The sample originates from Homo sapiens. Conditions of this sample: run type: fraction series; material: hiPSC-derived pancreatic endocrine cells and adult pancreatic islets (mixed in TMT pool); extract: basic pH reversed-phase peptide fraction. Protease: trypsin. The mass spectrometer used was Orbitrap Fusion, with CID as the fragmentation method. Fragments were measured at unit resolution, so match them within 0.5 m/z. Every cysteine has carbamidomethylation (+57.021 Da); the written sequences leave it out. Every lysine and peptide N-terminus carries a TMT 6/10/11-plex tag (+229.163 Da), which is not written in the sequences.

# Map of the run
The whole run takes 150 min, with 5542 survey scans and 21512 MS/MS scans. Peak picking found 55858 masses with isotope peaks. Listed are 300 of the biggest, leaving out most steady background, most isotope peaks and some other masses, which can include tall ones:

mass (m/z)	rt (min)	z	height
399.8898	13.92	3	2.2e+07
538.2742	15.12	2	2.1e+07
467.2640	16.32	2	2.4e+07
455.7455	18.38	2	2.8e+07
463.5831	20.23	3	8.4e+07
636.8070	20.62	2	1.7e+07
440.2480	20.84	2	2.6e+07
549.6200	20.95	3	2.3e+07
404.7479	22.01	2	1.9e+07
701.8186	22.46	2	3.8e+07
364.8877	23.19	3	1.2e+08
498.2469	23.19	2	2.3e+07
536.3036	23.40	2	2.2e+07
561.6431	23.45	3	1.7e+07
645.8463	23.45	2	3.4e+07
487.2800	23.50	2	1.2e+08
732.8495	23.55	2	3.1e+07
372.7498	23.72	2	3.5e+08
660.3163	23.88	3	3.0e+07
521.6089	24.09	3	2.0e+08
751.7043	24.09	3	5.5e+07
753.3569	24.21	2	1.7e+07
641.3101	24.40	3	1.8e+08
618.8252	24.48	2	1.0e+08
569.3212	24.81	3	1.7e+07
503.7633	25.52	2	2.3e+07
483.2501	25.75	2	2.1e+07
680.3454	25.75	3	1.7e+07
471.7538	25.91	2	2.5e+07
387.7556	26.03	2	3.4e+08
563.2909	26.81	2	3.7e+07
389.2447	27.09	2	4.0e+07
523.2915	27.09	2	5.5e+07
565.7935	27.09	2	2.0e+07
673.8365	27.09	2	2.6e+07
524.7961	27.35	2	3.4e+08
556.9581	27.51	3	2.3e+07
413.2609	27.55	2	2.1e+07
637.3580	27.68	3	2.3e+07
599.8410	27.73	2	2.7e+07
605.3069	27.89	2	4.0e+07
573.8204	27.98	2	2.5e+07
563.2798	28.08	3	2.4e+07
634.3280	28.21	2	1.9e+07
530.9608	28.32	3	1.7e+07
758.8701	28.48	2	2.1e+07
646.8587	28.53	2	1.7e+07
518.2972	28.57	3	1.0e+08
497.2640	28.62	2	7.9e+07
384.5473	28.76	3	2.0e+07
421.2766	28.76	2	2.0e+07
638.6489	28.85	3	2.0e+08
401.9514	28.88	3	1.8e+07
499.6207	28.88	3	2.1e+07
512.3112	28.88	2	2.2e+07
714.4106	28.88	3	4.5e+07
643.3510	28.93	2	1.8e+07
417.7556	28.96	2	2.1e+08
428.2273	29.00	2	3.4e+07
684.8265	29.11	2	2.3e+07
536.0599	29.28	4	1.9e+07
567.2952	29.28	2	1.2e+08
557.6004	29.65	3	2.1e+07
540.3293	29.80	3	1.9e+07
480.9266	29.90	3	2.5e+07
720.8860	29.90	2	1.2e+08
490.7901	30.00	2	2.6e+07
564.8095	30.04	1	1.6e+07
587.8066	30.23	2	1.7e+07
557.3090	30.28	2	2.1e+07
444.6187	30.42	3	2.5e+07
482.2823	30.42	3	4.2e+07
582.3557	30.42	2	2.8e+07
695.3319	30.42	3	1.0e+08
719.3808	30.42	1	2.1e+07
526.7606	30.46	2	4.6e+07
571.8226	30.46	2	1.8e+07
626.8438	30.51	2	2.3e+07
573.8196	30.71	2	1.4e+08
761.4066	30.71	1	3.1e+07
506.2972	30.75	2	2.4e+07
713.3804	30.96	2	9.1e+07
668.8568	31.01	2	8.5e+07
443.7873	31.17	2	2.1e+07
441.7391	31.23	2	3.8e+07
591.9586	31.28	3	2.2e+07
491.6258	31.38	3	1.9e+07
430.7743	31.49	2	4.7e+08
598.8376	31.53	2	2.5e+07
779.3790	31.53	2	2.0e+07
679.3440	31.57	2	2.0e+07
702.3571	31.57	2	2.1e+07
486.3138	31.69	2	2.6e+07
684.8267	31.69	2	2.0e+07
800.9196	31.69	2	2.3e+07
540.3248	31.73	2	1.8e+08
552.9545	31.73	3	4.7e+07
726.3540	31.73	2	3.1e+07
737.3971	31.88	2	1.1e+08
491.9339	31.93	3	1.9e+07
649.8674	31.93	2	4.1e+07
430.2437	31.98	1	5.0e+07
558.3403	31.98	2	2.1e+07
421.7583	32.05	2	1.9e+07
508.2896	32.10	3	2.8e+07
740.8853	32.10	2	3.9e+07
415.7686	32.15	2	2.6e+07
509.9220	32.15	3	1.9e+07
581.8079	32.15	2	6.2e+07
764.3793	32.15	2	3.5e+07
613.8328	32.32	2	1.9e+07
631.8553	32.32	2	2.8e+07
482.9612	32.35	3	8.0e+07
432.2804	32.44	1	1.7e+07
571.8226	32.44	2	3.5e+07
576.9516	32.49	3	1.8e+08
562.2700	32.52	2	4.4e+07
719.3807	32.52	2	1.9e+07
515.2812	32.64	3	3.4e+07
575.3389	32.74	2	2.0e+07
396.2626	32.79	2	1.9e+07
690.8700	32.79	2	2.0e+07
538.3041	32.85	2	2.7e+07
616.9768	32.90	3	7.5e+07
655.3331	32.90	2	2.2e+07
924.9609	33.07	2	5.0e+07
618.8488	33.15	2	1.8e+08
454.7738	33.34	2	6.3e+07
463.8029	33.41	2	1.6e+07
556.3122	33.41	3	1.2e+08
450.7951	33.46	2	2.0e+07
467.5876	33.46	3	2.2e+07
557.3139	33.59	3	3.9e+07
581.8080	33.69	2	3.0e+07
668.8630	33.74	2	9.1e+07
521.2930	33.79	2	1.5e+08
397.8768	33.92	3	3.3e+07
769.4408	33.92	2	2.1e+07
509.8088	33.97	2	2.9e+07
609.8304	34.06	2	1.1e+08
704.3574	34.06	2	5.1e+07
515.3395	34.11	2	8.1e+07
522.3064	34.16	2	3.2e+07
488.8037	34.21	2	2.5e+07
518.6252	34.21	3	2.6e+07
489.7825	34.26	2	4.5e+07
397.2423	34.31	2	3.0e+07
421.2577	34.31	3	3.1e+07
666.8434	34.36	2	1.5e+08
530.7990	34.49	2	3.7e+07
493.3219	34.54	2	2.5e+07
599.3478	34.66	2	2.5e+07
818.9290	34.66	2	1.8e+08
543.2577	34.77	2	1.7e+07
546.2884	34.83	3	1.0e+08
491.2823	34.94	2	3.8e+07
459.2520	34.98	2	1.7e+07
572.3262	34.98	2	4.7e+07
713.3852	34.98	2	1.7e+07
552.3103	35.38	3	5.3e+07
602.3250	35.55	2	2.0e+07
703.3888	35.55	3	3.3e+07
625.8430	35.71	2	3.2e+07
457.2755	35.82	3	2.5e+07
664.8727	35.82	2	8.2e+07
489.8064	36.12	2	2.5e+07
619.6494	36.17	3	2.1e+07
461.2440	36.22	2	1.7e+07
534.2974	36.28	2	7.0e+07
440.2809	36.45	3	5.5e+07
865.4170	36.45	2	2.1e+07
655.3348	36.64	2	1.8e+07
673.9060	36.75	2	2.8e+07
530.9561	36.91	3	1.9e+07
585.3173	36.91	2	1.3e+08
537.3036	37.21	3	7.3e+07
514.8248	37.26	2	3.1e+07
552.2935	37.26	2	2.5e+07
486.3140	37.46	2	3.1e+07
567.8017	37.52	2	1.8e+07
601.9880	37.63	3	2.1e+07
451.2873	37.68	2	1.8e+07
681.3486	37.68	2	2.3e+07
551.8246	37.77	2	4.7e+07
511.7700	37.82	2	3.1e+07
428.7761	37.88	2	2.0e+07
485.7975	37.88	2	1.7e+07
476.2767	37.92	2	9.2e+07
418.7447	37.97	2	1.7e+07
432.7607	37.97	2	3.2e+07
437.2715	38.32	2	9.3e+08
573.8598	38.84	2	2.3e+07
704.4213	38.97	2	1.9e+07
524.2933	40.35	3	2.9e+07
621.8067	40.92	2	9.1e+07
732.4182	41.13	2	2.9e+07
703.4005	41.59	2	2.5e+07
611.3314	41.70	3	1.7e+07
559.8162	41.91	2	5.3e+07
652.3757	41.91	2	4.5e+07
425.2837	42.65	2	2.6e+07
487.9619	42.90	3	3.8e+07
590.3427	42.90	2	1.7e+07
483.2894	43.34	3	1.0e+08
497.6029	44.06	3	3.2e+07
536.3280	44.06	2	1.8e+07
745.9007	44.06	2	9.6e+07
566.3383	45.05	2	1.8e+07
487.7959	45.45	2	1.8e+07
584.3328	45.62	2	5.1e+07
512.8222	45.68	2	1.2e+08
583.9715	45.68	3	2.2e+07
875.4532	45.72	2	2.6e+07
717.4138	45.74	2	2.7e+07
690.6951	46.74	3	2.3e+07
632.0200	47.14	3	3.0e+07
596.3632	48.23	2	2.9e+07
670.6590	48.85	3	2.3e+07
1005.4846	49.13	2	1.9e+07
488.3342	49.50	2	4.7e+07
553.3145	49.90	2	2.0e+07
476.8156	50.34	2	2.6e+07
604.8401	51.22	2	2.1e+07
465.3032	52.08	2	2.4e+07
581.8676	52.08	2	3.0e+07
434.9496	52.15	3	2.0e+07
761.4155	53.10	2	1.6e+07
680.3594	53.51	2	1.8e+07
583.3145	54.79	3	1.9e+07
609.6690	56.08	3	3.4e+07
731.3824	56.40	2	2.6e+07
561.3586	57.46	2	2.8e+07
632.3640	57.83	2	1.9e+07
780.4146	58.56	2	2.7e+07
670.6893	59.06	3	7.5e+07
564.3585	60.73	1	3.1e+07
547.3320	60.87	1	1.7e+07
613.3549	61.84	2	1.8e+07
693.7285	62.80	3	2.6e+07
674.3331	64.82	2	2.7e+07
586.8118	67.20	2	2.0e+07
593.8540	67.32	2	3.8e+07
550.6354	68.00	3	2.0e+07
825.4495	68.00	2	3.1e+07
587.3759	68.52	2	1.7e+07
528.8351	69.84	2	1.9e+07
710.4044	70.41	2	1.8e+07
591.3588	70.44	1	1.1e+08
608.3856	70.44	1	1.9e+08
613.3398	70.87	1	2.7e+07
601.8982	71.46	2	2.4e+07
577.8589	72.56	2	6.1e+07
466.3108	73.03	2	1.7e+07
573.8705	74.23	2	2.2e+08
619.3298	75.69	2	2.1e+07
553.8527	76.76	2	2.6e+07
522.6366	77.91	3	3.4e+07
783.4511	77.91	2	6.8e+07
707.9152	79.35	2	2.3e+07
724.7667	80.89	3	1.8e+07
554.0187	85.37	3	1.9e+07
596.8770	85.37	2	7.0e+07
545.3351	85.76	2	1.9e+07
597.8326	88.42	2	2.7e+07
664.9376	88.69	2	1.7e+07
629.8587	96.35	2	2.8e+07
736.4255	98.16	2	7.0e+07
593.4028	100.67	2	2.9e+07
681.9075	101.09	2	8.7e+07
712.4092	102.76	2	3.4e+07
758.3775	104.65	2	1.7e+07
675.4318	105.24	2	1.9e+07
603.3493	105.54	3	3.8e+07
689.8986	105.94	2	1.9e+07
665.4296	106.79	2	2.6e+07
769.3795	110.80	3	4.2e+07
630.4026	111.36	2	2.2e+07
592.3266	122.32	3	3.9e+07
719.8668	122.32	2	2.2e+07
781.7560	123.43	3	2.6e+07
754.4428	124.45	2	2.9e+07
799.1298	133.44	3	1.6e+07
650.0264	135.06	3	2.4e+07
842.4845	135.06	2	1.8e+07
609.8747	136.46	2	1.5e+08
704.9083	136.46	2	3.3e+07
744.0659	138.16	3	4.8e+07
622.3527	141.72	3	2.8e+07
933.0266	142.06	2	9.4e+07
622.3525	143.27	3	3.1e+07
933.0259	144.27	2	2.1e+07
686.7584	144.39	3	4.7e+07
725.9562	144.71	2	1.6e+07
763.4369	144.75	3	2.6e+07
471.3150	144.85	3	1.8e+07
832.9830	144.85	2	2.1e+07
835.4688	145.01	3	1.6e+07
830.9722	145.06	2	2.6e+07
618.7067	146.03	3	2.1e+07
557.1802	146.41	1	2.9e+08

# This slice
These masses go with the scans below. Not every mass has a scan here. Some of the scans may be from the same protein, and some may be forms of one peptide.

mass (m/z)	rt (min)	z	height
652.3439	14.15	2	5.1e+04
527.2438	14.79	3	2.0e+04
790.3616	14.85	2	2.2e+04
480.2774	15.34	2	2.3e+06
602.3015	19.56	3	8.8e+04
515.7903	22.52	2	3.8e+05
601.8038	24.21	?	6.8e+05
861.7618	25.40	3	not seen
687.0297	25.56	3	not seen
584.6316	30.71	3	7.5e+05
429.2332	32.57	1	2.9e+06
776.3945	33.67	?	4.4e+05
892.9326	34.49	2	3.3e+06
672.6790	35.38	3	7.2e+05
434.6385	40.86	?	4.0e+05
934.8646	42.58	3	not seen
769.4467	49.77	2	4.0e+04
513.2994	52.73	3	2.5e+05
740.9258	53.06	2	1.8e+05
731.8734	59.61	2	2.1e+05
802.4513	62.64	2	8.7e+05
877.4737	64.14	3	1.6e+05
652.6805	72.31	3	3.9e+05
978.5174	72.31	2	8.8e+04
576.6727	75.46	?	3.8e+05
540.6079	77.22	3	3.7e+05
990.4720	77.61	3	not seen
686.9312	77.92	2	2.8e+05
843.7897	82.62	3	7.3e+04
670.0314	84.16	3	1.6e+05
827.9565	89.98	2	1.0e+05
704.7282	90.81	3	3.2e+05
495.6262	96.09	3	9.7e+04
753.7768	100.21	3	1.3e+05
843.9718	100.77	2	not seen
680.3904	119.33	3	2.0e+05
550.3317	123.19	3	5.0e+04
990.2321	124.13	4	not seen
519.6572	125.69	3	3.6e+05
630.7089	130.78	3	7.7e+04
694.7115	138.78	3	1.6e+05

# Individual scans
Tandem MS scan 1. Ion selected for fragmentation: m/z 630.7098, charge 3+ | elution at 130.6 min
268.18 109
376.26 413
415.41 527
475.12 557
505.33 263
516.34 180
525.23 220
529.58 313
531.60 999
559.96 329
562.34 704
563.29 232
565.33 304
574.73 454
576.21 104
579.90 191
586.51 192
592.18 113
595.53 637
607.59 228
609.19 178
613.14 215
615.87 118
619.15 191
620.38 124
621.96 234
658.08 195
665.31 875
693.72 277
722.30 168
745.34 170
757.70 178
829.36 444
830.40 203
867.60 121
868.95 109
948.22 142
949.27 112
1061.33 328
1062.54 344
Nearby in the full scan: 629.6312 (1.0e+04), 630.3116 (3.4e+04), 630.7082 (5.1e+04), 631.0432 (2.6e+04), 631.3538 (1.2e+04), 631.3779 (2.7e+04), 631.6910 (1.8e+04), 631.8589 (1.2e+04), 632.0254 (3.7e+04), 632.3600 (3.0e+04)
Assignment: LAGPPGPELPVAGEK
Conf.: secure, 99%
Not ruled out: -
Annotated peaks: 376.26 = y(1), 415.41 = y(6)++, 475.12 = b(8)++, 505.33 = y(2), 531.60 = b(9)++, 562.34 = y(3), 563.29 = y(3) isotope, 579.90 = b(10)++, 613.14 = y(10)++, 665.31 = b(5) or b(12)++, 693.72 = b(13)++, 722.30 = b(6), 757.70 = b(14)++, 829.36 = y(6), 830.40 = y(6) isotope

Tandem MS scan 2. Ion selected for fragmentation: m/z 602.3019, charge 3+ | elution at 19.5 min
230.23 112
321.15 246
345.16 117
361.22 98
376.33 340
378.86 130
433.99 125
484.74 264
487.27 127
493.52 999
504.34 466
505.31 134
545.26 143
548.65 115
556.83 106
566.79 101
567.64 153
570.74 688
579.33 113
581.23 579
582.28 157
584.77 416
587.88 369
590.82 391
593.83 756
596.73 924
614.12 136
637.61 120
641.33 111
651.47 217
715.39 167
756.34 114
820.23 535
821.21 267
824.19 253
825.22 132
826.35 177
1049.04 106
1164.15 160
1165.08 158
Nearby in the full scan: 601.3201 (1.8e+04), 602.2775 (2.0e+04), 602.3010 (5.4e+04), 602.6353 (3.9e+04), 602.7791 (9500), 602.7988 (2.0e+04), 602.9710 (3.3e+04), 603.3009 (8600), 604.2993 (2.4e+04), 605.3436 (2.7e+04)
Assignment: DMQTDTQDHQK
Conf.: secure, 99%
Not ruled out: -
Annotated peaks: 321.15 = y(3)++, 345.16 = b(1), 376.33 = y(1), 378.86 = y(4)++, 487.27 = y(2)-NH3, 493.52 = y(6)++, 504.34 = y(2), 505.31 = y(2) isotope, 641.33 = y(3), 651.47 = b(9)++, 715.39 = b(10)++, 756.34 = y(4), 820.23 = b(5), 821.21 = b(5) isotope

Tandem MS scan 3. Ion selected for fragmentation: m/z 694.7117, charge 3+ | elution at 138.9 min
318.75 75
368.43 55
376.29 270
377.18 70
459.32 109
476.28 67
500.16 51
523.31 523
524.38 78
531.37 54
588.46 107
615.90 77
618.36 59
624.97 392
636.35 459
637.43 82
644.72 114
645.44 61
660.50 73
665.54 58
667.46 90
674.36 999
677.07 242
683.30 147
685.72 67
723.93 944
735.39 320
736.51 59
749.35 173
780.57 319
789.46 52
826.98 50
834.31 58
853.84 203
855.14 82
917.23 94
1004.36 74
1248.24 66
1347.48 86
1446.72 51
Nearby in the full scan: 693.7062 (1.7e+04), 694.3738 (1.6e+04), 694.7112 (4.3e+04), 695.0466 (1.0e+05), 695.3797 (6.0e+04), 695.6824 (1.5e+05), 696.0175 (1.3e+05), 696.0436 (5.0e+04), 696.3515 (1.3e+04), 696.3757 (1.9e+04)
Assignment: FVGTDPASDEVVLM(ox)K
Conf.: secure, 99%
Not ruled out: -
Annotated peaks: 318.75 = y(3)++, 368.43 = y(4)++, 376.29 = y(1), 459.32 = b(7)++, 476.28 = b(2), 523.31 = y(2), 524.38 = y(2) isotope, 615.90 = b(10)-H2O++, 618.36 = y(3)-H2O, 624.97 = b(10)++, 636.35 = y(3), 637.43 = y(3) isotope, 665.54 = b(11)-H2O++, 667.46 = y(10)++, 674.36 = b(11)++, 723.93 = b(12)++, 735.39 = y(4), 736.51 = y(4) isotope, 749.35 = b(5), 780.57 = b(13)++, 834.31 = y(5), 853.84 = b(14)++ or y(14)++, 917.23 = b(7), 1004.36 = b(8), 1347.48 = b(11), 1446.72 = b(12)

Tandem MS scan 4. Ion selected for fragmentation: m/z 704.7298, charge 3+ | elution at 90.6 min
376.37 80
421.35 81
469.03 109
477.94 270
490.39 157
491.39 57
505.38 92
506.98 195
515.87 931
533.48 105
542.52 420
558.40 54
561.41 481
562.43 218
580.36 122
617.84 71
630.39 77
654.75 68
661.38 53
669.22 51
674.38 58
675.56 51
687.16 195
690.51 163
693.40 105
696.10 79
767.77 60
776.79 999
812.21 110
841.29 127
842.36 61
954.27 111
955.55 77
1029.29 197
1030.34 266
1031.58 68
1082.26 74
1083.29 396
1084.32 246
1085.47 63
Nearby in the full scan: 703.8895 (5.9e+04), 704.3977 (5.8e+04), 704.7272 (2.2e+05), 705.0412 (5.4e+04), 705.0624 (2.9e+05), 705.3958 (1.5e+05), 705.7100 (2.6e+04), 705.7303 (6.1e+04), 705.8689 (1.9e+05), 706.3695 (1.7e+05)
Assignment: VTAQ(deam)GPGLEPSGNIANK
Conf.: probable, 95%
Not ruled out: -
Annotated peaks: 421.35 = b(7)++, 477.94 = b(8)++, 490.39 = y(2), 491.39 = y(2) isotope, 542.52 = b(9)++, 561.41 = y(3), 562.43 = y(3) isotope, 630.39 = b(4), 669.22 = b(5)-H2O, 674.38 = y(4), 687.16 = b(5), 776.79 = b(14)++, 812.21 = b(15)++, 841.29 = b(7), 842.36 = b(7) isotope, 954.27 = b(8), 1029.29 = y(8), 1083.29 = b(9), 1084.32 = b(9) isotope

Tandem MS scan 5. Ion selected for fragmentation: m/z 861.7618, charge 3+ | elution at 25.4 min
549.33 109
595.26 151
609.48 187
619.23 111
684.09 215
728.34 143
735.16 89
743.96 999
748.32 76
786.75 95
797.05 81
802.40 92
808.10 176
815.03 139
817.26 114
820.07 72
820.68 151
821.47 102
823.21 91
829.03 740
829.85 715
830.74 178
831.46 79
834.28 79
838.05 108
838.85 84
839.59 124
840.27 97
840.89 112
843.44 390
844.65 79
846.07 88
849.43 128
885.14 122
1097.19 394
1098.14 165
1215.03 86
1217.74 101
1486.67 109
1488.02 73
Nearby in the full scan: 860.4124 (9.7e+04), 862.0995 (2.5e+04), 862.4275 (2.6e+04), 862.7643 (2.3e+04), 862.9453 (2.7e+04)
Assignment: KVEEEGSPGDPDHEASTQGR
Conf.: probable, 90%
Not ruled out: -
Annotated peaks: 549.33 = y(10)++, 609.48 = b(7)++, 619.23 = y(6), 684.09 = y(13)++, 743.96 = b(10)++, 748.32 = y(7), 820.68 = y(16)++, 840.89 = b(12)-H2O++, 885.14 = y(8) or y(17)++, 1097.19 = y(10), 1098.14 = y(10) isotope, 1217.74 = b(7), 1486.67 = b(10)

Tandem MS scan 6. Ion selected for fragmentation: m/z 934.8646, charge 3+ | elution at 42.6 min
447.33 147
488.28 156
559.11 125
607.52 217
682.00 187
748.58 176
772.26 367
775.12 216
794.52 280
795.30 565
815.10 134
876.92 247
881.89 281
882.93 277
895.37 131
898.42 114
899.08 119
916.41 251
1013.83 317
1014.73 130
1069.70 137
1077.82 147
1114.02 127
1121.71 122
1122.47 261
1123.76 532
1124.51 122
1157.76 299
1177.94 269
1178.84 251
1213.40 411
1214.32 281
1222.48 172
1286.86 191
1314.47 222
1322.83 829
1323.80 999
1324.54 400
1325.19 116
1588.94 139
Assignment: EEAPKAEPEKTEGAAEAK selected as M+1
Conf.: secure, 99%
Not ruled out: -
Annotated peaks: 447.33 = y(2), 488.28 = b(2), 559.11 = b(3), 607.52 = b(7)++, 682.00 = y(9)++, 748.58 = y(15)+++, 772.26 = y(16)+++, 775.12 = y(6), 795.30 = y(11)++, 815.10 = y(17)+++, 895.37 = y(13)++, 899.08 = b(10)++, 1013.83 = b(12)++, 1077.82 = b(14)++, 1122.47 = y(15)++, 1157.76 = y(16)++, 1177.94 = b(16)++, 1213.40 = b(7) or b(17)++, 1222.48 = y(17)++

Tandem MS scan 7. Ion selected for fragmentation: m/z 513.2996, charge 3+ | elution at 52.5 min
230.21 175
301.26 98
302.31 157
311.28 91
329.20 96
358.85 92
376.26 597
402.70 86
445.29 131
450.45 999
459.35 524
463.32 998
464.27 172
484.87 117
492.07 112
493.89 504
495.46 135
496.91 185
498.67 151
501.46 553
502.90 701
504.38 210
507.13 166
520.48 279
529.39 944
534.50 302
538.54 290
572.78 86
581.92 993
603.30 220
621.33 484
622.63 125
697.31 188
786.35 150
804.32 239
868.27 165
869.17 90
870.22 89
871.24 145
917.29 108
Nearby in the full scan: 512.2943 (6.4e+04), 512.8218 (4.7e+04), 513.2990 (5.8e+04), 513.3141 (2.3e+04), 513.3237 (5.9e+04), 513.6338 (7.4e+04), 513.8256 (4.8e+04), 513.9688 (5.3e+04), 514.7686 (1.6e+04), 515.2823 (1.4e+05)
Assignment: TISDGTISASK
Conf.: secure, 99%
Not ruled out: -
Annotated peaks: 311.28 = y(4)++, 358.85 = y(5)-H2O++, 376.26 = y(1), 402.70 = b(6)++, 445.29 = y(2)-H2O, 450.45 = b(7)-H2O++, 459.35 = b(7)++, 463.32 = y(2), 464.27 = y(2) isotope, 493.89 = b(8)-H2O++, 495.46 = y(8)-H2O++, 502.90 = b(8)++, 504.38 = y(8)++, 529.39 = b(9)-H2O++, 534.50 = y(3), 538.54 = b(9)++, 572.78 = b(10)-H2O++, 581.92 = b(10)++, 621.33 = y(4), 804.32 = b(6)

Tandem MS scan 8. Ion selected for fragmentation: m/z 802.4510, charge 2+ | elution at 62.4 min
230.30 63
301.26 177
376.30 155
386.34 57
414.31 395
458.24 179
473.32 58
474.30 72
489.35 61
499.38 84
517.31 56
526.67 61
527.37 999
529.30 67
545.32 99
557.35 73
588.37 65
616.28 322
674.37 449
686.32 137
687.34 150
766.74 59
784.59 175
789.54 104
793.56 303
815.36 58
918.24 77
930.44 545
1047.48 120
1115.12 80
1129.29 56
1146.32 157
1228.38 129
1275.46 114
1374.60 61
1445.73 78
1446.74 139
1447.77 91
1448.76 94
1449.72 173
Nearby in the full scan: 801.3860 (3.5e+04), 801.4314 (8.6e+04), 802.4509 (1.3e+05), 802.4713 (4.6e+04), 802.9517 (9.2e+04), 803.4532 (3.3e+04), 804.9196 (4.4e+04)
Assignment: VEVEEDGQLK
Conf.: secure, 99%
Not ruled out: -
Annotated peaks: 301.26 = a(1), 376.30 = y(1), 386.34 = y(5)-H2O++, 458.24 = b(2), 489.35 = y(2), 529.30 = a(3), 557.35 = b(3), 674.37 = y(4), 686.32 = b(4), 789.54 = y(5), 793.56 = p-H2O++, 815.36 = b(5), 918.24 = y(6), 930.44 = b(6), 1047.48 = y(7), 1146.32 = y(8), 1228.38 = b(9), 1275.46 = y(9)

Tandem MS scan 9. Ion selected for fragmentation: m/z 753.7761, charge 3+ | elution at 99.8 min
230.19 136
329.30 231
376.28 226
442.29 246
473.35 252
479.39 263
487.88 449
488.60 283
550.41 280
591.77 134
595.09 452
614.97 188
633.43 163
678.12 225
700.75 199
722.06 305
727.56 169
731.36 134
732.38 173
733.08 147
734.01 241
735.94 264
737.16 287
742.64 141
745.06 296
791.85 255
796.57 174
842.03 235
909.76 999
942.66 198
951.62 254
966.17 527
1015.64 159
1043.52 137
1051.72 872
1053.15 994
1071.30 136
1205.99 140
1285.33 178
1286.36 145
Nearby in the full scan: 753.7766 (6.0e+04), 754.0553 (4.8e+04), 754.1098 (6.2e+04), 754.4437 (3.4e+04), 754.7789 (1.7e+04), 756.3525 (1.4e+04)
Assignment: VLPESNSDVDQLKK
Conf.: secure, 98%
Not ruled out: -
Annotated peaks: 329.30 = b(1), 376.28 = y(1), 442.29 = b(2), 487.88 = y(4)++, 595.09 = y(6)++, 727.56 = a(5), 796.57 = y(10)++, 909.76 = y(12)++, 942.66 = b(13)++, 966.17 = y(13)++

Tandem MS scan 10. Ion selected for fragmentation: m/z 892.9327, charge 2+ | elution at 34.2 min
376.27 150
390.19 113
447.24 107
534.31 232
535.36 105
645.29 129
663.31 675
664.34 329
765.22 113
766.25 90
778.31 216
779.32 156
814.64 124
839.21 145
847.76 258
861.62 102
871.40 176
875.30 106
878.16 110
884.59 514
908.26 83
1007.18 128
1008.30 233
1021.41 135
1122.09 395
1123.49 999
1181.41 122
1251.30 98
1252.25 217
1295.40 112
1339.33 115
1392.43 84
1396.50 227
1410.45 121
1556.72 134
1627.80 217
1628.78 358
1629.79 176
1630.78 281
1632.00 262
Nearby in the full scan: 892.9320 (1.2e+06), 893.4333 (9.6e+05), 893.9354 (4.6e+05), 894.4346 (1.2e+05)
Assignment: CTNCLEDESAK
Conf.: secure, 99%
Not ruled out: -
Annotated peaks: 376.27 = y(1), 390.19 = b(1), 447.24 = y(2), 534.31 = y(3), 535.36 = y(3) isotope, 645.29 = y(4)-H2O, 663.31 = y(4), 664.34 = y(4) isotope, 765.22 = b(4), 778.31 = y(5), 878.16 = b(5), 1007.18 = b(6), 1251.30 = b(8), 1392.43 = b(10)-NH3

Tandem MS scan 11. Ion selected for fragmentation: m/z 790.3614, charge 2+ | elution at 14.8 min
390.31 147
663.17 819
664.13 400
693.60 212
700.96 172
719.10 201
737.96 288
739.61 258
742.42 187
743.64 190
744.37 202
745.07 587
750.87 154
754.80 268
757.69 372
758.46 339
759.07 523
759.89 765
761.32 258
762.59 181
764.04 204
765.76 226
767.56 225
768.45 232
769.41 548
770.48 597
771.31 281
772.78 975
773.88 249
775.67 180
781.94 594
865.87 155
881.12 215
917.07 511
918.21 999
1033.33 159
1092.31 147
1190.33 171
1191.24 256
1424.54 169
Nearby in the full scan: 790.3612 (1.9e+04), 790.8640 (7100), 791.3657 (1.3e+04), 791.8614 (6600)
Assignment: CTGDCGPGGVQSR
Conf.: probable, 90%
Not ruled out: -
Annotated peaks: 390.31 = y(3) or b(1), 663.17 = b(4), 664.13 = b(4) isotope, 917.07 = y(9), 1190.33 = b(10) or y(12)

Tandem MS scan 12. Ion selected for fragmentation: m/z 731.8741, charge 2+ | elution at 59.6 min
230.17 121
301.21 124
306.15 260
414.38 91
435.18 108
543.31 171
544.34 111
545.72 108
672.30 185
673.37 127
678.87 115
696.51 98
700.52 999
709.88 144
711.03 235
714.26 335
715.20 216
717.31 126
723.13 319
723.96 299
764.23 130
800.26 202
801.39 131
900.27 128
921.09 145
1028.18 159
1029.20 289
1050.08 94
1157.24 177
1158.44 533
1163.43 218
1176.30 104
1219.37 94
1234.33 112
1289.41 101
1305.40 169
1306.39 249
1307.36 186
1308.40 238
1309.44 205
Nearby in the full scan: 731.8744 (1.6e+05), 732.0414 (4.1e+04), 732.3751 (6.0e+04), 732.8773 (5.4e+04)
Assignment: ALEQ(deam)QVEEMR
Conf.: probable, 90%
Not ruled out: ALEQQ(deam)VEEMR [outside chance, 5%]
Same sequence; the site is what is uncertain.
Annotated peaks, assuming the first: 301.21 = b(1), 306.15 = y(2), 414.38 = b(2), 435.18 = y(3), 543.31 = b(3), 672.30 = b(4), 723.13 = p-H2O++, 800.26 = b(5), 801.39 = b(5) isotope

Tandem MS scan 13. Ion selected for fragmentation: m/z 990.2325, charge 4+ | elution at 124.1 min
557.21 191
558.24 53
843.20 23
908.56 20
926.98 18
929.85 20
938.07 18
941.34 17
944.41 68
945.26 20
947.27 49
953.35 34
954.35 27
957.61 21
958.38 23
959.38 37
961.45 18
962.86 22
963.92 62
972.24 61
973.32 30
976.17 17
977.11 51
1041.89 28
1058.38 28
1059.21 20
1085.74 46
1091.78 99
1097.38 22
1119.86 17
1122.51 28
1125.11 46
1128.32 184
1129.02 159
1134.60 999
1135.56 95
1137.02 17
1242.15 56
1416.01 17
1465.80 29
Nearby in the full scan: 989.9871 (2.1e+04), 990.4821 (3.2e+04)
Assignment: QLHLEGASLELSDDDTESKTSDVNETQPPQSE
Conf.: probable, 90%
Not ruled out: -
Annotated peaks: 557.21 = y(5), 558.24 = y(5) isotope, 1041.89 = b(17)++, 1085.74 = b(18)++, 1091.78 = b(26)+++, 1128.32 = y(10), 1129.02 = b(27)-NH3+++ or b(27)-H2O+++, 1134.60 = b(27)+++

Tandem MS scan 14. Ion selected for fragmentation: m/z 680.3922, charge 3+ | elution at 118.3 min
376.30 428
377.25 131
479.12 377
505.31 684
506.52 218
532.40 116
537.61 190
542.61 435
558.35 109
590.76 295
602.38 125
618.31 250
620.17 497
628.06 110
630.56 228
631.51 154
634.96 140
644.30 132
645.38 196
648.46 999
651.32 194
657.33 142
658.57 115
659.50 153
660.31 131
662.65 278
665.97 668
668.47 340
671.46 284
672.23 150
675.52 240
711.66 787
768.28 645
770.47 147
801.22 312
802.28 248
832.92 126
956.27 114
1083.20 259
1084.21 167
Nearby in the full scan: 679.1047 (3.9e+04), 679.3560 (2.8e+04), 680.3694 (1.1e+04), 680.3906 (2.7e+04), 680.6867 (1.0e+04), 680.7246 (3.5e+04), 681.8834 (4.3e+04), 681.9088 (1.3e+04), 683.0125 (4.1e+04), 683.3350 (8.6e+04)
Assignment: LQNSEPNAPLAGLEK
Conf.: secure, 99%
Not ruled out: -
Annotated peaks: 376.30 = y(1), 377.25 = y(1) isotope, 479.12 = y(7)++, 505.31 = y(2), 542.61 = b(8)++, 590.76 = b(9)++, 618.31 = y(3), 620.17 = y(10)++, 644.30 = a(4), 657.33 = y(4)-H2O, 675.52 = y(4) or y(11)-H2O++, 711.66 = b(12)++, 768.28 = b(13)++, 801.22 = b(5), 832.92 = b(14)++

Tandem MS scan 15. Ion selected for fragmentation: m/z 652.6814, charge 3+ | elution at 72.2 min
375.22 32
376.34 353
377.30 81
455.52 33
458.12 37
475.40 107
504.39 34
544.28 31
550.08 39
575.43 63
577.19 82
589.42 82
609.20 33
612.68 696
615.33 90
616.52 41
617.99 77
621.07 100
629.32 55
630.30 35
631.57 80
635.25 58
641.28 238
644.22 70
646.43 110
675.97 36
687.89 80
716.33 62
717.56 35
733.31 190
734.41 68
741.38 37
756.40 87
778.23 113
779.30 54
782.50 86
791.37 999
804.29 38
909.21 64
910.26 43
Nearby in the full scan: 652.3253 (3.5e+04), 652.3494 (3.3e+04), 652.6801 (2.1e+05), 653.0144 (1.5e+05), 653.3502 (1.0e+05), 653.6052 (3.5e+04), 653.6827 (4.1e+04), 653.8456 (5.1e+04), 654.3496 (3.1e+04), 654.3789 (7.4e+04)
Assignment: NSIAYMDQASGNVK
Conf.: secure, 99%
Not ruled out: -
Annotated peaks: 376.34 = y(1), 377.30 = y(1) isotope, 475.40 = y(2), 544.28 = b(3), 577.19 = b(8)++, 589.42 = y(3), 612.68 = b(9)++, 615.33 = b(4), 616.52 = b(4) isotope, 646.43 = y(4), 733.31 = y(5), 734.41 = y(5) isotope, 741.38 = b(12)++, 778.23 = b(5), 779.30 = b(5) isotope, 791.37 = b(13)++

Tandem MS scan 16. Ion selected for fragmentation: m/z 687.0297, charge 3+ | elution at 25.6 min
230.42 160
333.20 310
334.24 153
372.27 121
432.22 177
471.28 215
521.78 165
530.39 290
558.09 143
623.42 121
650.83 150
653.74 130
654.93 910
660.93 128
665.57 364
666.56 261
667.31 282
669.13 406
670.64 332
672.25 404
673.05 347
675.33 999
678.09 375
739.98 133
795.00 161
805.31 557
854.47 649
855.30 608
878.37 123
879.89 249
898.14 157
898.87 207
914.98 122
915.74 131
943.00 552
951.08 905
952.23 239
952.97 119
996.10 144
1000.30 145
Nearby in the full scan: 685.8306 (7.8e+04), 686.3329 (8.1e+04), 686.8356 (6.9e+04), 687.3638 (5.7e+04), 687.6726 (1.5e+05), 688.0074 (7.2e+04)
Assignment: AAVSQQGEQLQTERER
Conf.: secure, 99%
Not ruled out: -
Annotated peaks: 372.27 = b(2), 471.28 = b(3), 623.42 = y(10)++, 795.00 = y(13)++, 854.47 = b(7)-NH3, 878.37 = b(14)++, 879.89 = y(15)++, 943.00 = b(15)++

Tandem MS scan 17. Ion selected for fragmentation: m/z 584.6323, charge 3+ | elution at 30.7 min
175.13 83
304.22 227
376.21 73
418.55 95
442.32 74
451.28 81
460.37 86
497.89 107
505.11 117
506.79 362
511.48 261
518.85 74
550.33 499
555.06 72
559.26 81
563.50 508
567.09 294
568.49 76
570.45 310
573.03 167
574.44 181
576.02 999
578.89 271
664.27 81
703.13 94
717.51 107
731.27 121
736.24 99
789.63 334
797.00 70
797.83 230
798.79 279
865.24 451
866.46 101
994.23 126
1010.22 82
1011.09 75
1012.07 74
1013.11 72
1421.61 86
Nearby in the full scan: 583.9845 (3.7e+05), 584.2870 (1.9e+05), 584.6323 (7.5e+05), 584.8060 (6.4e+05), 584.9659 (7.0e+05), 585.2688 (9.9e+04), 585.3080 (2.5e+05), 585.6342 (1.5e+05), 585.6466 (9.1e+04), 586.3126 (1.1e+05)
Assignment: TSPSETSLEMERR
Conf.: secure, 99%
Not ruled out: -
Annotated peaks: 175.13 = y(1), 418.55 = b(2), 442.32 = y(3)-H2O, 451.28 = b(7)-H2O++, 460.37 = y(3), 511.48 = y(8)++, 567.09 = y(9)-H2O++, 574.44 = y(4)-NH3 or a(4), 576.02 = y(9)++, 578.89 = p-H2O+++, 731.27 = b(5), 789.63 = b(12)++, 1421.61 = y(12) or b(11)

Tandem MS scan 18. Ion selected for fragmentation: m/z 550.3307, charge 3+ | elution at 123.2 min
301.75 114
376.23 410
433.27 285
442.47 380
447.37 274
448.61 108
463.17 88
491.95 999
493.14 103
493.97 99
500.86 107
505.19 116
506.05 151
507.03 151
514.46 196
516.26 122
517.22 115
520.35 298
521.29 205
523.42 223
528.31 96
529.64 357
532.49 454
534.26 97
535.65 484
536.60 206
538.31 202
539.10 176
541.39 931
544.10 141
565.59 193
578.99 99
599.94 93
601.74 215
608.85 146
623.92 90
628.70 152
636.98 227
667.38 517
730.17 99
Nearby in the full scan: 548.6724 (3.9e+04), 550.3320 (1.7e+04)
Assignment: IQIGNQVFSGK
Conf.: secure, 99%
Not ruled out: -
Annotated peaks: 376.23 = y(1), 433.27 = y(2), 442.47 = b(6)++, 491.95 = b(7)++, 520.35 = y(3), 565.59 = b(8)++, 608.85 = b(9)++, 667.38 = y(4)

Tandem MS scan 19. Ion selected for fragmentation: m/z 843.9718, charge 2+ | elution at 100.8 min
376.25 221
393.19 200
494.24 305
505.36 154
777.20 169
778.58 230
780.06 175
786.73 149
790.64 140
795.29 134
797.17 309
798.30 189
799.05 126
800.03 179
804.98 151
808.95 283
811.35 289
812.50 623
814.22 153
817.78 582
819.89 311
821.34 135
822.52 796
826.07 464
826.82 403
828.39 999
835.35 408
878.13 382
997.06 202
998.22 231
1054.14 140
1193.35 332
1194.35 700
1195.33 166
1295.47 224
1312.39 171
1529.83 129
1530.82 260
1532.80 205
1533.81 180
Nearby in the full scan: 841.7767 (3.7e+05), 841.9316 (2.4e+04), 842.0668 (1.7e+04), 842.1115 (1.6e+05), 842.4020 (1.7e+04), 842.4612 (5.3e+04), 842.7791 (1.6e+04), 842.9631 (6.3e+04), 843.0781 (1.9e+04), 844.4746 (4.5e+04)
Assignment: YTPVSIYEEK
Conf.: secure, 99%
Not ruled out: -
Annotated peaks: 376.25 = y(1), 393.19 = b(1), 494.24 = b(2), 505.36 = y(2), 777.20 = b(5), 797.17 = y(4), 798.30 = y(4) isotope, 1193.35 = y(8)

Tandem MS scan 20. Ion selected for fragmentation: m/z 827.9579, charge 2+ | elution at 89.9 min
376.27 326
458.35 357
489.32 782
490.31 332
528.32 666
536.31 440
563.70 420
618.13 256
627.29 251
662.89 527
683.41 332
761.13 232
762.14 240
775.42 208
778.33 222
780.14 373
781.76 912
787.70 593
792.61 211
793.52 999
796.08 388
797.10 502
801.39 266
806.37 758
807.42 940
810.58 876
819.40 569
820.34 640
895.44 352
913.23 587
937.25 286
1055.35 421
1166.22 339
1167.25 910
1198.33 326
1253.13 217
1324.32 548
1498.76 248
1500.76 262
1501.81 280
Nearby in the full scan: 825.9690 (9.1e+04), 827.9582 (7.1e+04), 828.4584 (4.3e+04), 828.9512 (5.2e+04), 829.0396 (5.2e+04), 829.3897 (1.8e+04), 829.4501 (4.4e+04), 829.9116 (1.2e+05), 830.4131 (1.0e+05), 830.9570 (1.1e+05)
Assignment: IDNFSSGTDIK
Conf.: favoured, 75%
Not ruled out: something unlisted [outside chance, 25%]
Annotated peaks: 376.27 = y(1), 458.35 = b(2), 489.32 = y(2), 490.31 = y(2) isotope, 762.14 = y(5), 778.33 = a(5), 806.37 = b(5)

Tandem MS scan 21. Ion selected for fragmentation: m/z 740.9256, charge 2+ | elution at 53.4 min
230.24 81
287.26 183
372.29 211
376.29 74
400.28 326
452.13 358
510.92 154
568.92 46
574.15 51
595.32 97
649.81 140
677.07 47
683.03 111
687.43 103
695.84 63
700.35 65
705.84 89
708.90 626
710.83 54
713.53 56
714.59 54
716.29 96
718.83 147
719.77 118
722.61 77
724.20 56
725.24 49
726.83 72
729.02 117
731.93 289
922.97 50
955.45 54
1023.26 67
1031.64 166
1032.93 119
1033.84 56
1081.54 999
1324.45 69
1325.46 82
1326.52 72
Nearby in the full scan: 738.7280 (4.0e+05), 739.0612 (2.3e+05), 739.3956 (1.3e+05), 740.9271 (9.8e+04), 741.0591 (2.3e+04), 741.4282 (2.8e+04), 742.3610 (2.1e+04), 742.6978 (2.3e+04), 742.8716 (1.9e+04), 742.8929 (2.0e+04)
Assignment: GIPGPVGAAGATGAR
Conf.: uncertain, 60%
Not ruled out: something unlisted [uncertain, 40%]
Annotated peaks: 287.26 = b(1), 372.29 = a(2), 400.28 = b(2), 713.53 = y(9)-H2O, 722.61 = a(6), 731.93 = p-H2O++, 1081.54 = y(13)

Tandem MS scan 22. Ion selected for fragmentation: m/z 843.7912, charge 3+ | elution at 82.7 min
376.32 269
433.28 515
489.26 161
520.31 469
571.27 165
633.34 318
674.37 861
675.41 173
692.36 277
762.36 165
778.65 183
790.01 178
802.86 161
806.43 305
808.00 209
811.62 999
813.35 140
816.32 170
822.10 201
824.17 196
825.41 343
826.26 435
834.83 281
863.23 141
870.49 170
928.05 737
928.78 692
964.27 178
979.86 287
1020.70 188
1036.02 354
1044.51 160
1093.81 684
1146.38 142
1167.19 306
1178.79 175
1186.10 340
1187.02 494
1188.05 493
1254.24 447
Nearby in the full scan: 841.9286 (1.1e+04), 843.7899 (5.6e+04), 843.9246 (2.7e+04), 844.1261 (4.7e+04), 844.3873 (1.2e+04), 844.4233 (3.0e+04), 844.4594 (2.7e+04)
Relative to scan 8, the neutral mass is about 925.46 Da heavier. Shared peaks include that scan's y(1), y(2), y(4) and y(8).
Assignment: IVENGQERVEVEEDGQLK
Conf.: secure, 99%
Not ruled out: -
Annotated peaks: 376.32 = y(1), 489.26 = y(2), 571.27 = b(3), 674.37 = y(4), 675.41 = y(4) isotope, 692.36 = b(10)++, 806.43 = b(12)++, 870.49 = b(6), 928.78 = b(14)++, 979.86 = y(15)++, 1044.51 = y(16)++, 1093.81 = y(17)++, 1146.38 = y(8)

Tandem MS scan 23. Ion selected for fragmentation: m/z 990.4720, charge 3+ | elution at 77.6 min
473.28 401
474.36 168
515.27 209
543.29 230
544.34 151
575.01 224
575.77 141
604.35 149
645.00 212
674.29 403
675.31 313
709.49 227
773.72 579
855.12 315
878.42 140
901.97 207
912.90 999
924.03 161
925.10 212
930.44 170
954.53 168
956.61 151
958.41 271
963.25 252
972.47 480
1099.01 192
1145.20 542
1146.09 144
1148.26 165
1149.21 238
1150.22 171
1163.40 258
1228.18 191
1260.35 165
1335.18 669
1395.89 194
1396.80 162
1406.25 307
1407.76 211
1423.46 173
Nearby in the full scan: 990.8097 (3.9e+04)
Assignment: APTKESSEEEYDSGVEEEGWPR
Conf.: secure, 99%
Not ruled out: -
Annotated peaks: 515.27 = y(4), 645.00 = b(8)++, 709.49 = b(9)++, 773.72 = b(10)++, 855.12 = b(11)++, 912.90 = b(12)++, 956.61 = b(13)++, 1099.01 = b(16)++, 1145.20 = y(10), 1146.09 = y(10) isotope, 1163.40 = b(17)++, 1228.18 = b(18)++, 1260.35 = y(11), 1335.18 = y(21)++, 1423.46 = y(12)

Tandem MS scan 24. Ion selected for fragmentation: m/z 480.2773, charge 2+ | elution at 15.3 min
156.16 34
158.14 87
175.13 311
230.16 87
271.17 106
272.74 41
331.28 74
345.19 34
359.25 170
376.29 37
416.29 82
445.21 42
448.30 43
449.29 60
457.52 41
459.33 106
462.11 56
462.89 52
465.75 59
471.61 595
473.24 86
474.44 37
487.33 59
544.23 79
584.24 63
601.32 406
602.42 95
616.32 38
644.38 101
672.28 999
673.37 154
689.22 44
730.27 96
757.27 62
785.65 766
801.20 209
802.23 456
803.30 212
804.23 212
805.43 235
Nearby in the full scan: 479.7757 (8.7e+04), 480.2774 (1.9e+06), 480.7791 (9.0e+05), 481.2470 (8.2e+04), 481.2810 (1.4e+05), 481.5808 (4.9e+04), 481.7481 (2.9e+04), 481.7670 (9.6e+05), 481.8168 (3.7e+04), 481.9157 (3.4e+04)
Assignment: ENAGALR
Conf.: secure, 99%
Not ruled out: -
Annotated peaks: 158.14 = y(1)-NH3, 175.13 = y(1), 271.17 = y(2)-NH3, 331.28 = a(1), 359.25 = y(3) or b(1), 416.29 = y(4), 445.21 = a(2), 471.61 = p-H2O++, 473.24 = b(2), 474.44 = b(2) isotope, 487.33 = y(5), 544.23 = b(3), 601.32 = y(6), 602.42 = y(6) isotope, 644.38 = a(5), 672.28 = b(5), 673.37 = b(5) isotope

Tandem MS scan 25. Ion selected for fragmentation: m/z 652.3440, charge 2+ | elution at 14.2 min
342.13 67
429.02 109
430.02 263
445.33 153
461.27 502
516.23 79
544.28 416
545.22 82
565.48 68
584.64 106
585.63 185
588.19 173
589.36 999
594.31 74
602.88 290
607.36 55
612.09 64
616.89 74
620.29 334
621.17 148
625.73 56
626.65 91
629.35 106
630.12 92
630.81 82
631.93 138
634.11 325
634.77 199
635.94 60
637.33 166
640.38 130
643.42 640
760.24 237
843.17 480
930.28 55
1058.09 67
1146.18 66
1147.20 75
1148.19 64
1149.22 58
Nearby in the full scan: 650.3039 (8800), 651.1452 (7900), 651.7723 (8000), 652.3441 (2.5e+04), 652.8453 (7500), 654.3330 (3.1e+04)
Assignment: GSAVPSDSQAR
Conf.: secure, 99%
Not ruled out: -
Annotated peaks: 445.33 = b(3), 461.27 = y(4), 516.23 = a(4), 544.28 = b(4), 545.22 = b(4) isotope, 643.42 = p-H2O++, 760.24 = y(7), 843.17 = b(7)

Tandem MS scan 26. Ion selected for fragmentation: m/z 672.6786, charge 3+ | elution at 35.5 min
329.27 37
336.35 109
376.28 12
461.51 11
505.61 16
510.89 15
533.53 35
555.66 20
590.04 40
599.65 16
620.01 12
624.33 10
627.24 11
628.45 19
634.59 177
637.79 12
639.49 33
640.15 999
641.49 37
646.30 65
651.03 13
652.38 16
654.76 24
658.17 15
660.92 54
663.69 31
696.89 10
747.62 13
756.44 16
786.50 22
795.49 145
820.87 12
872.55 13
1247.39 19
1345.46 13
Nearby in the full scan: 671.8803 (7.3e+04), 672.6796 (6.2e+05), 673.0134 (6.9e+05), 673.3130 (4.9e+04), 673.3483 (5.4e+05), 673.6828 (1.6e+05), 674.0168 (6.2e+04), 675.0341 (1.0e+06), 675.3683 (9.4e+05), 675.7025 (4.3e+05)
Assignment: HQDQNSVACIEEK
Conf.: secure, 98%
Not ruled out: -
Annotated peaks: 634.59 = y(3), 640.15 = y(9)++

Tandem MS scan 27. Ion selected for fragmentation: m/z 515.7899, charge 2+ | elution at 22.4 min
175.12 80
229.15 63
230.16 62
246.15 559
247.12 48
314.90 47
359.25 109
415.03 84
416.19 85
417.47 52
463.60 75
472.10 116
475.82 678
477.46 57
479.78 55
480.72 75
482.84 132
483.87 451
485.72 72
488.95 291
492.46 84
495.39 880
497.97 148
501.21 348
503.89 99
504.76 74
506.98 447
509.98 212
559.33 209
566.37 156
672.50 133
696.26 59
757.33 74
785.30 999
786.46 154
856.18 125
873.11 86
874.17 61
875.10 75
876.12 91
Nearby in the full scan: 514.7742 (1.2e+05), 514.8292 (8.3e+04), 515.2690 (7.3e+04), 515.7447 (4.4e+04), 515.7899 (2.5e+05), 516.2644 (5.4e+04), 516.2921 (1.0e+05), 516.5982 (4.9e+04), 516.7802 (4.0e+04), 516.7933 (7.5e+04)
Assignment: ELSPEAR
Conf.: probable, 95%
Not ruled out: -
Annotated peaks: 175.12 = y(1), 229.15 = y(2)-NH3, 246.15 = y(2), 359.25 = b(1), 472.10 = y(4) or b(2), 506.98 = p-H2O++, 559.33 = b(3) or y(5), 672.50 = y(6), 757.33 = a(5), 785.30 = b(5), 786.46 = b(5) isotope

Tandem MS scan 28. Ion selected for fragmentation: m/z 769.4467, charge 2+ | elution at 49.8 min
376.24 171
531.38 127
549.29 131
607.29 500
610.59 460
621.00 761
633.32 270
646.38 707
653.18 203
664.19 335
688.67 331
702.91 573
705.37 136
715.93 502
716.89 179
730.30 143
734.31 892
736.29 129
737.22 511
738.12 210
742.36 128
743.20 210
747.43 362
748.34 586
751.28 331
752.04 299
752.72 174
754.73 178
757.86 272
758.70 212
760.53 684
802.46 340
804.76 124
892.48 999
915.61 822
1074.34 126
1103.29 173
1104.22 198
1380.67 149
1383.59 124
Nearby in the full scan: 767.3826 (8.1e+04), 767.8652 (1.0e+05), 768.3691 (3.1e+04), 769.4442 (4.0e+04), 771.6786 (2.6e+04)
Assignment: TISDGTISASK
Conf.: secure, 99%
Not ruled out: -
Annotated peaks: 376.24 = y(1), 531.38 = b(3), 621.00 = y(4), 646.38 = b(4), 734.31 = y(5), 760.53 = p-H2O++, 892.48 = y(7)

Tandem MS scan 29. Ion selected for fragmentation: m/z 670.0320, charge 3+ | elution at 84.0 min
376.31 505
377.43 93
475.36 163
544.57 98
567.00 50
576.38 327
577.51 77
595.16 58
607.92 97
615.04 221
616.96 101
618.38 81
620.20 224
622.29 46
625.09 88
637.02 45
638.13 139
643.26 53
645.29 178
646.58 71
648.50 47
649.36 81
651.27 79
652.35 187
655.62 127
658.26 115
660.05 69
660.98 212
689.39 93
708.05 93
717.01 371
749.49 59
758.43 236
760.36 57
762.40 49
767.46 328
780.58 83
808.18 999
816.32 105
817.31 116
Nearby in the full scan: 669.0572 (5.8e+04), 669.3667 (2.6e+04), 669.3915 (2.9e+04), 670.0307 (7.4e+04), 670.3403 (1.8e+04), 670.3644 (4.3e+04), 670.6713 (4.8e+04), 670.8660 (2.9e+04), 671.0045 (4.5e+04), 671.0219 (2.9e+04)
Assignment: TSSLGSGGPDCAITVK
Conf.: secure, 99%
Not ruled out: -
Annotated peaks: 376.31 = y(1), 377.43 = y(1) isotope, 475.36 = y(2), 567.00 = y(8)++, 576.38 = y(3), 577.51 = y(3) isotope, 618.38 = b(4), 625.09 = b(11)++, 651.27 = b(12)-H2O++, 689.39 = y(4), 708.05 = b(13)-H2O++, 717.01 = b(13)++, 758.43 = b(14)-H2O++, 760.36 = y(5), 762.40 = b(6), 767.46 = b(14)++, 808.18 = b(15)-H2O++, 817.31 = b(15)++

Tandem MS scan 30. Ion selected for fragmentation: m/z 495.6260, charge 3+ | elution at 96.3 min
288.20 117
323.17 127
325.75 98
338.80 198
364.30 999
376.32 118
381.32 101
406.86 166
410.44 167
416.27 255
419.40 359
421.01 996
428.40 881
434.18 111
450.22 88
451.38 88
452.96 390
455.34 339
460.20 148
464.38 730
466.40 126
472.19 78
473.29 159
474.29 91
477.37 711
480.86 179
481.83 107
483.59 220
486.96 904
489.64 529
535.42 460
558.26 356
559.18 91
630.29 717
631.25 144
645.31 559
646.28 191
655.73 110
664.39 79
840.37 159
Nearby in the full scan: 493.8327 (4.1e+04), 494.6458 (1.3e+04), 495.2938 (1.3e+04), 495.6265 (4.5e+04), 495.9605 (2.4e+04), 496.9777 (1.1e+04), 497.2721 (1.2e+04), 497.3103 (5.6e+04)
Assignment: ALSEPLSAAQLR
Conf.: secure, 99%
Not ruled out: -
Annotated peaks: 288.20 = y(2), 323.17 = y(6)++, 416.27 = y(3), 421.01 = b(6)++, 428.40 = y(8)++, 455.34 = b(7)-H2O++, 464.38 = b(7)++, 473.29 = a(3), 489.64 = p-H2O+++, 535.42 = b(9)++, 558.26 = y(5), 559.18 = y(5) isotope, 630.29 = b(4), 631.25 = b(4) isotope, 645.31 = y(6), 646.28 = y(6) isotope, 655.73 = b(11)++, 840.37 = b(6)

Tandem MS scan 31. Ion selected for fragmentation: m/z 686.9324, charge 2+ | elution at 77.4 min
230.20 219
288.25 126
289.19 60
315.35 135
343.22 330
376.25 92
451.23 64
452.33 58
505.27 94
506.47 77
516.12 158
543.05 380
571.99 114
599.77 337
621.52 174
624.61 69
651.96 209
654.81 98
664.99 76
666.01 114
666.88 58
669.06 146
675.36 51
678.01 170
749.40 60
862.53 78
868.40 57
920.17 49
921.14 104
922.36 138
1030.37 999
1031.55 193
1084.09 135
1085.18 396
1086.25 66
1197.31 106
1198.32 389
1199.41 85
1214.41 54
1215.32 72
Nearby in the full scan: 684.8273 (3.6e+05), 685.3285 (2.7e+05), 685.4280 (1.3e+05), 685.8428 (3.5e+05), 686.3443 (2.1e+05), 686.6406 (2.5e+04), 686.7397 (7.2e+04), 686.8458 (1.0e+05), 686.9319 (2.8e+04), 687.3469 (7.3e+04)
Assignment: IPALQGSTK
Conf.: secure, 99%
Not ruled out: -
Annotated peaks: 315.35 = a(1), 343.22 = b(1), 376.25 = y(1), 516.12 = y(8)++, 621.52 = y(4), 624.61 = b(4), 678.01 = p-H2O++, 749.40 = y(5), 862.53 = y(6), 868.40 = a(7), 1030.37 = y(8), 1031.55 = y(8) isotope

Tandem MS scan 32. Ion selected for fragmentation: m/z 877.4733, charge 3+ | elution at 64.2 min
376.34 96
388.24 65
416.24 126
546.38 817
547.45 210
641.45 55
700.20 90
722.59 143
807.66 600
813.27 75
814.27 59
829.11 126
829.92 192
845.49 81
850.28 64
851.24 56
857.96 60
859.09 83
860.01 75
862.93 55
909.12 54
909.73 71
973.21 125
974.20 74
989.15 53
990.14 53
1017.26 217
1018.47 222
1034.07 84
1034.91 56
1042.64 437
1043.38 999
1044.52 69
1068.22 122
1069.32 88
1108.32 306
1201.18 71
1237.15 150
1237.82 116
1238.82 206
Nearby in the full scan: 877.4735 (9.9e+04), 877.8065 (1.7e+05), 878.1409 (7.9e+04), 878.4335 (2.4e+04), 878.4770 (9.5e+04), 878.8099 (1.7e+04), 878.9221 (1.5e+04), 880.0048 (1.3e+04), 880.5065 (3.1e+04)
Assignment: GEP(ox)GNIGFP(ox)GP(ox)KGPTGDP(ox)GK
Conf.: outside chance, 35%
Not ruled out: something unlisted [favoured, 65%]
Annotated peaks: 376.34 = y(1), 388.24 = a(2), 416.24 = b(2), 546.38 = y(3), 547.45 = y(3) isotope, 700.20 = b(5), 722.59 = y(10)++, 807.66 = y(12)++, 813.27 = b(6), 829.92 = b(12)++, 857.96 = b(13)++, 909.73 = y(14)++, 973.21 = y(8), 974.20 = y(8) isotope, 1017.26 = b(8), 1034.07 = b(17)-H2O++, 1043.38 = b(17)++, 1108.32 = y(18)++

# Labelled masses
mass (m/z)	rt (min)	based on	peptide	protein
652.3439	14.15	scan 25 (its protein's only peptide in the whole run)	GSAVPSDSQAR	SSBP4 (rests on one peptide)
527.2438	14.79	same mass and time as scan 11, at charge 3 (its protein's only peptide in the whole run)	CTGDCGPGGVQSR	THSD7B (rests on one peptide)
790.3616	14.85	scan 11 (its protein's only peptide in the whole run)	CTGDCGPGGVQSR	THSD7B (rests on one peptide)
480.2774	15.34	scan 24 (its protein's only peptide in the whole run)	ENAGALR	RBM14 (rests on one peptide)
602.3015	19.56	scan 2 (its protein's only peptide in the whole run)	DMQTDTQDHQK	NCKIPSD (rests on one peptide)
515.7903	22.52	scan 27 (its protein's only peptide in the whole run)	ELSPEAR	CCDC167 (rests on one peptide)
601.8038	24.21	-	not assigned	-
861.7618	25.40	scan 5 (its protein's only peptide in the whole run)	KVEEEGSPGDPDHEASTQGR	OGFR (rests on one peptide)
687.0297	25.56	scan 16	AAVSQQGEQLQTERER	FYCO1
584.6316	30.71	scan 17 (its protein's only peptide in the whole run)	TSPSETSLEMERR	TMEM63C (rests on one peptide)
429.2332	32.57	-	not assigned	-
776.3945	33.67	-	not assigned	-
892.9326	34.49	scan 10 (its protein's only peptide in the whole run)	CTNCLEDESAK	CLDN4 (rests on one peptide)
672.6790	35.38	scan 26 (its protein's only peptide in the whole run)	HQDQNSVACIEEK	BAHD1 (rests on one peptide)
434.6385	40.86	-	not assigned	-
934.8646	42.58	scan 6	EEAPKAEPEKTEGAAEAK selected as M+1	BASP1
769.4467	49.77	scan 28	TISDGTISASK	FNBP1L
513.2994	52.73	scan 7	TISDGTISASK	FNBP1L
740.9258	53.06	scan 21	GIPGPVGAAGATGAR (uncertain)	COL1A2, if the peptide is right
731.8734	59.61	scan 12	ALEQ(deam)QVEEMR (site uncertain)	MYH10
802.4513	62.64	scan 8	VEVEEDGQLK	DNAJB6 (or a close relative)
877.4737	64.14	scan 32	GEP(ox)GNIGFP(ox)GP(ox)KGPTGDP(ox)GK (only a guess)	COL1A2, if the peptide is right
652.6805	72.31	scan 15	NSIAYMDQASGNVK	COL3A1
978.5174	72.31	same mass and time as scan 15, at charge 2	NSIAYMDQASGNVK	COL3A1
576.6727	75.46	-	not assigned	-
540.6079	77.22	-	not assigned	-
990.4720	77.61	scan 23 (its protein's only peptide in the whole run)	APTKESSEEEYDSGVEEEGWPR	CLPX (rests on one peptide)
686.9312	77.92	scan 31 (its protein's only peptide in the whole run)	IPALQGSTK	MAP2 (rests on one peptide)
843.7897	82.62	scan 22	IVENGQERVEVEEDGQLK	DNAJB6 (or a close relative)
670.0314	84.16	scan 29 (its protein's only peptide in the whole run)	TSSLGSGGPDCAITVK	CELSR1 (rests on one peptide)
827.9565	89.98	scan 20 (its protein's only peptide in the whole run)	IDNFSSGTDIK (uncertain)	PPP2R3A, if the peptide is right (rests on one peptide)
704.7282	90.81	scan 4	VTAQ(deam)GPGLEPSGNIANK	FLNA
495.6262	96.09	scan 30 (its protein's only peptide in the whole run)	ALSEPLSAAQLR	CHPT1 (rests on one peptide)
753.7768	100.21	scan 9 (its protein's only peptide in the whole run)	VLPESNSDVDQLKK	POT1 (rests on one peptide)
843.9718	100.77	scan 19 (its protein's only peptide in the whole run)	YTPVSIYEEK	KAT14 (rests on one peptide)
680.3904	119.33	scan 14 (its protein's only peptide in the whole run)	LQNSEPNAPLAGLEK	SALL1 (rests on one peptide)
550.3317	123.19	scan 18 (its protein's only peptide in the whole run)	IQIGNQVFSGK	FER1L6 (rests on one peptide)
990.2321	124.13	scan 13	QLHLEGASLELSDDDTESKTSDVNETQPPQSE	MYH10
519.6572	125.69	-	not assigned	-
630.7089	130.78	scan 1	LAGPPGPELPVAGEK	FYCO1
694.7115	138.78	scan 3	FVGTDPASDEVVLM(ox)K	GBF1

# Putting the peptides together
- Scans 1 and 16: 2 peptides of FYVE and coiled-coil domain-containing protein 1 (FYCO1, Q9BQS8). These scans cover residues 265-280 and 556-570 of its 1478 residues.
- Scans 8 and 22: 2 peptides of DnaJ homolog subfamily B member 6 (DNAJB6, O75190). These scans cover residues 208-225 of its 326 residues. Each could also come from a close relative.
- Scans 12 and 13: 2 peptides of Myosin-10 (MYH10, P35580). These scans cover residues 1536-1545 and 1945-1976 of its 1976 residues.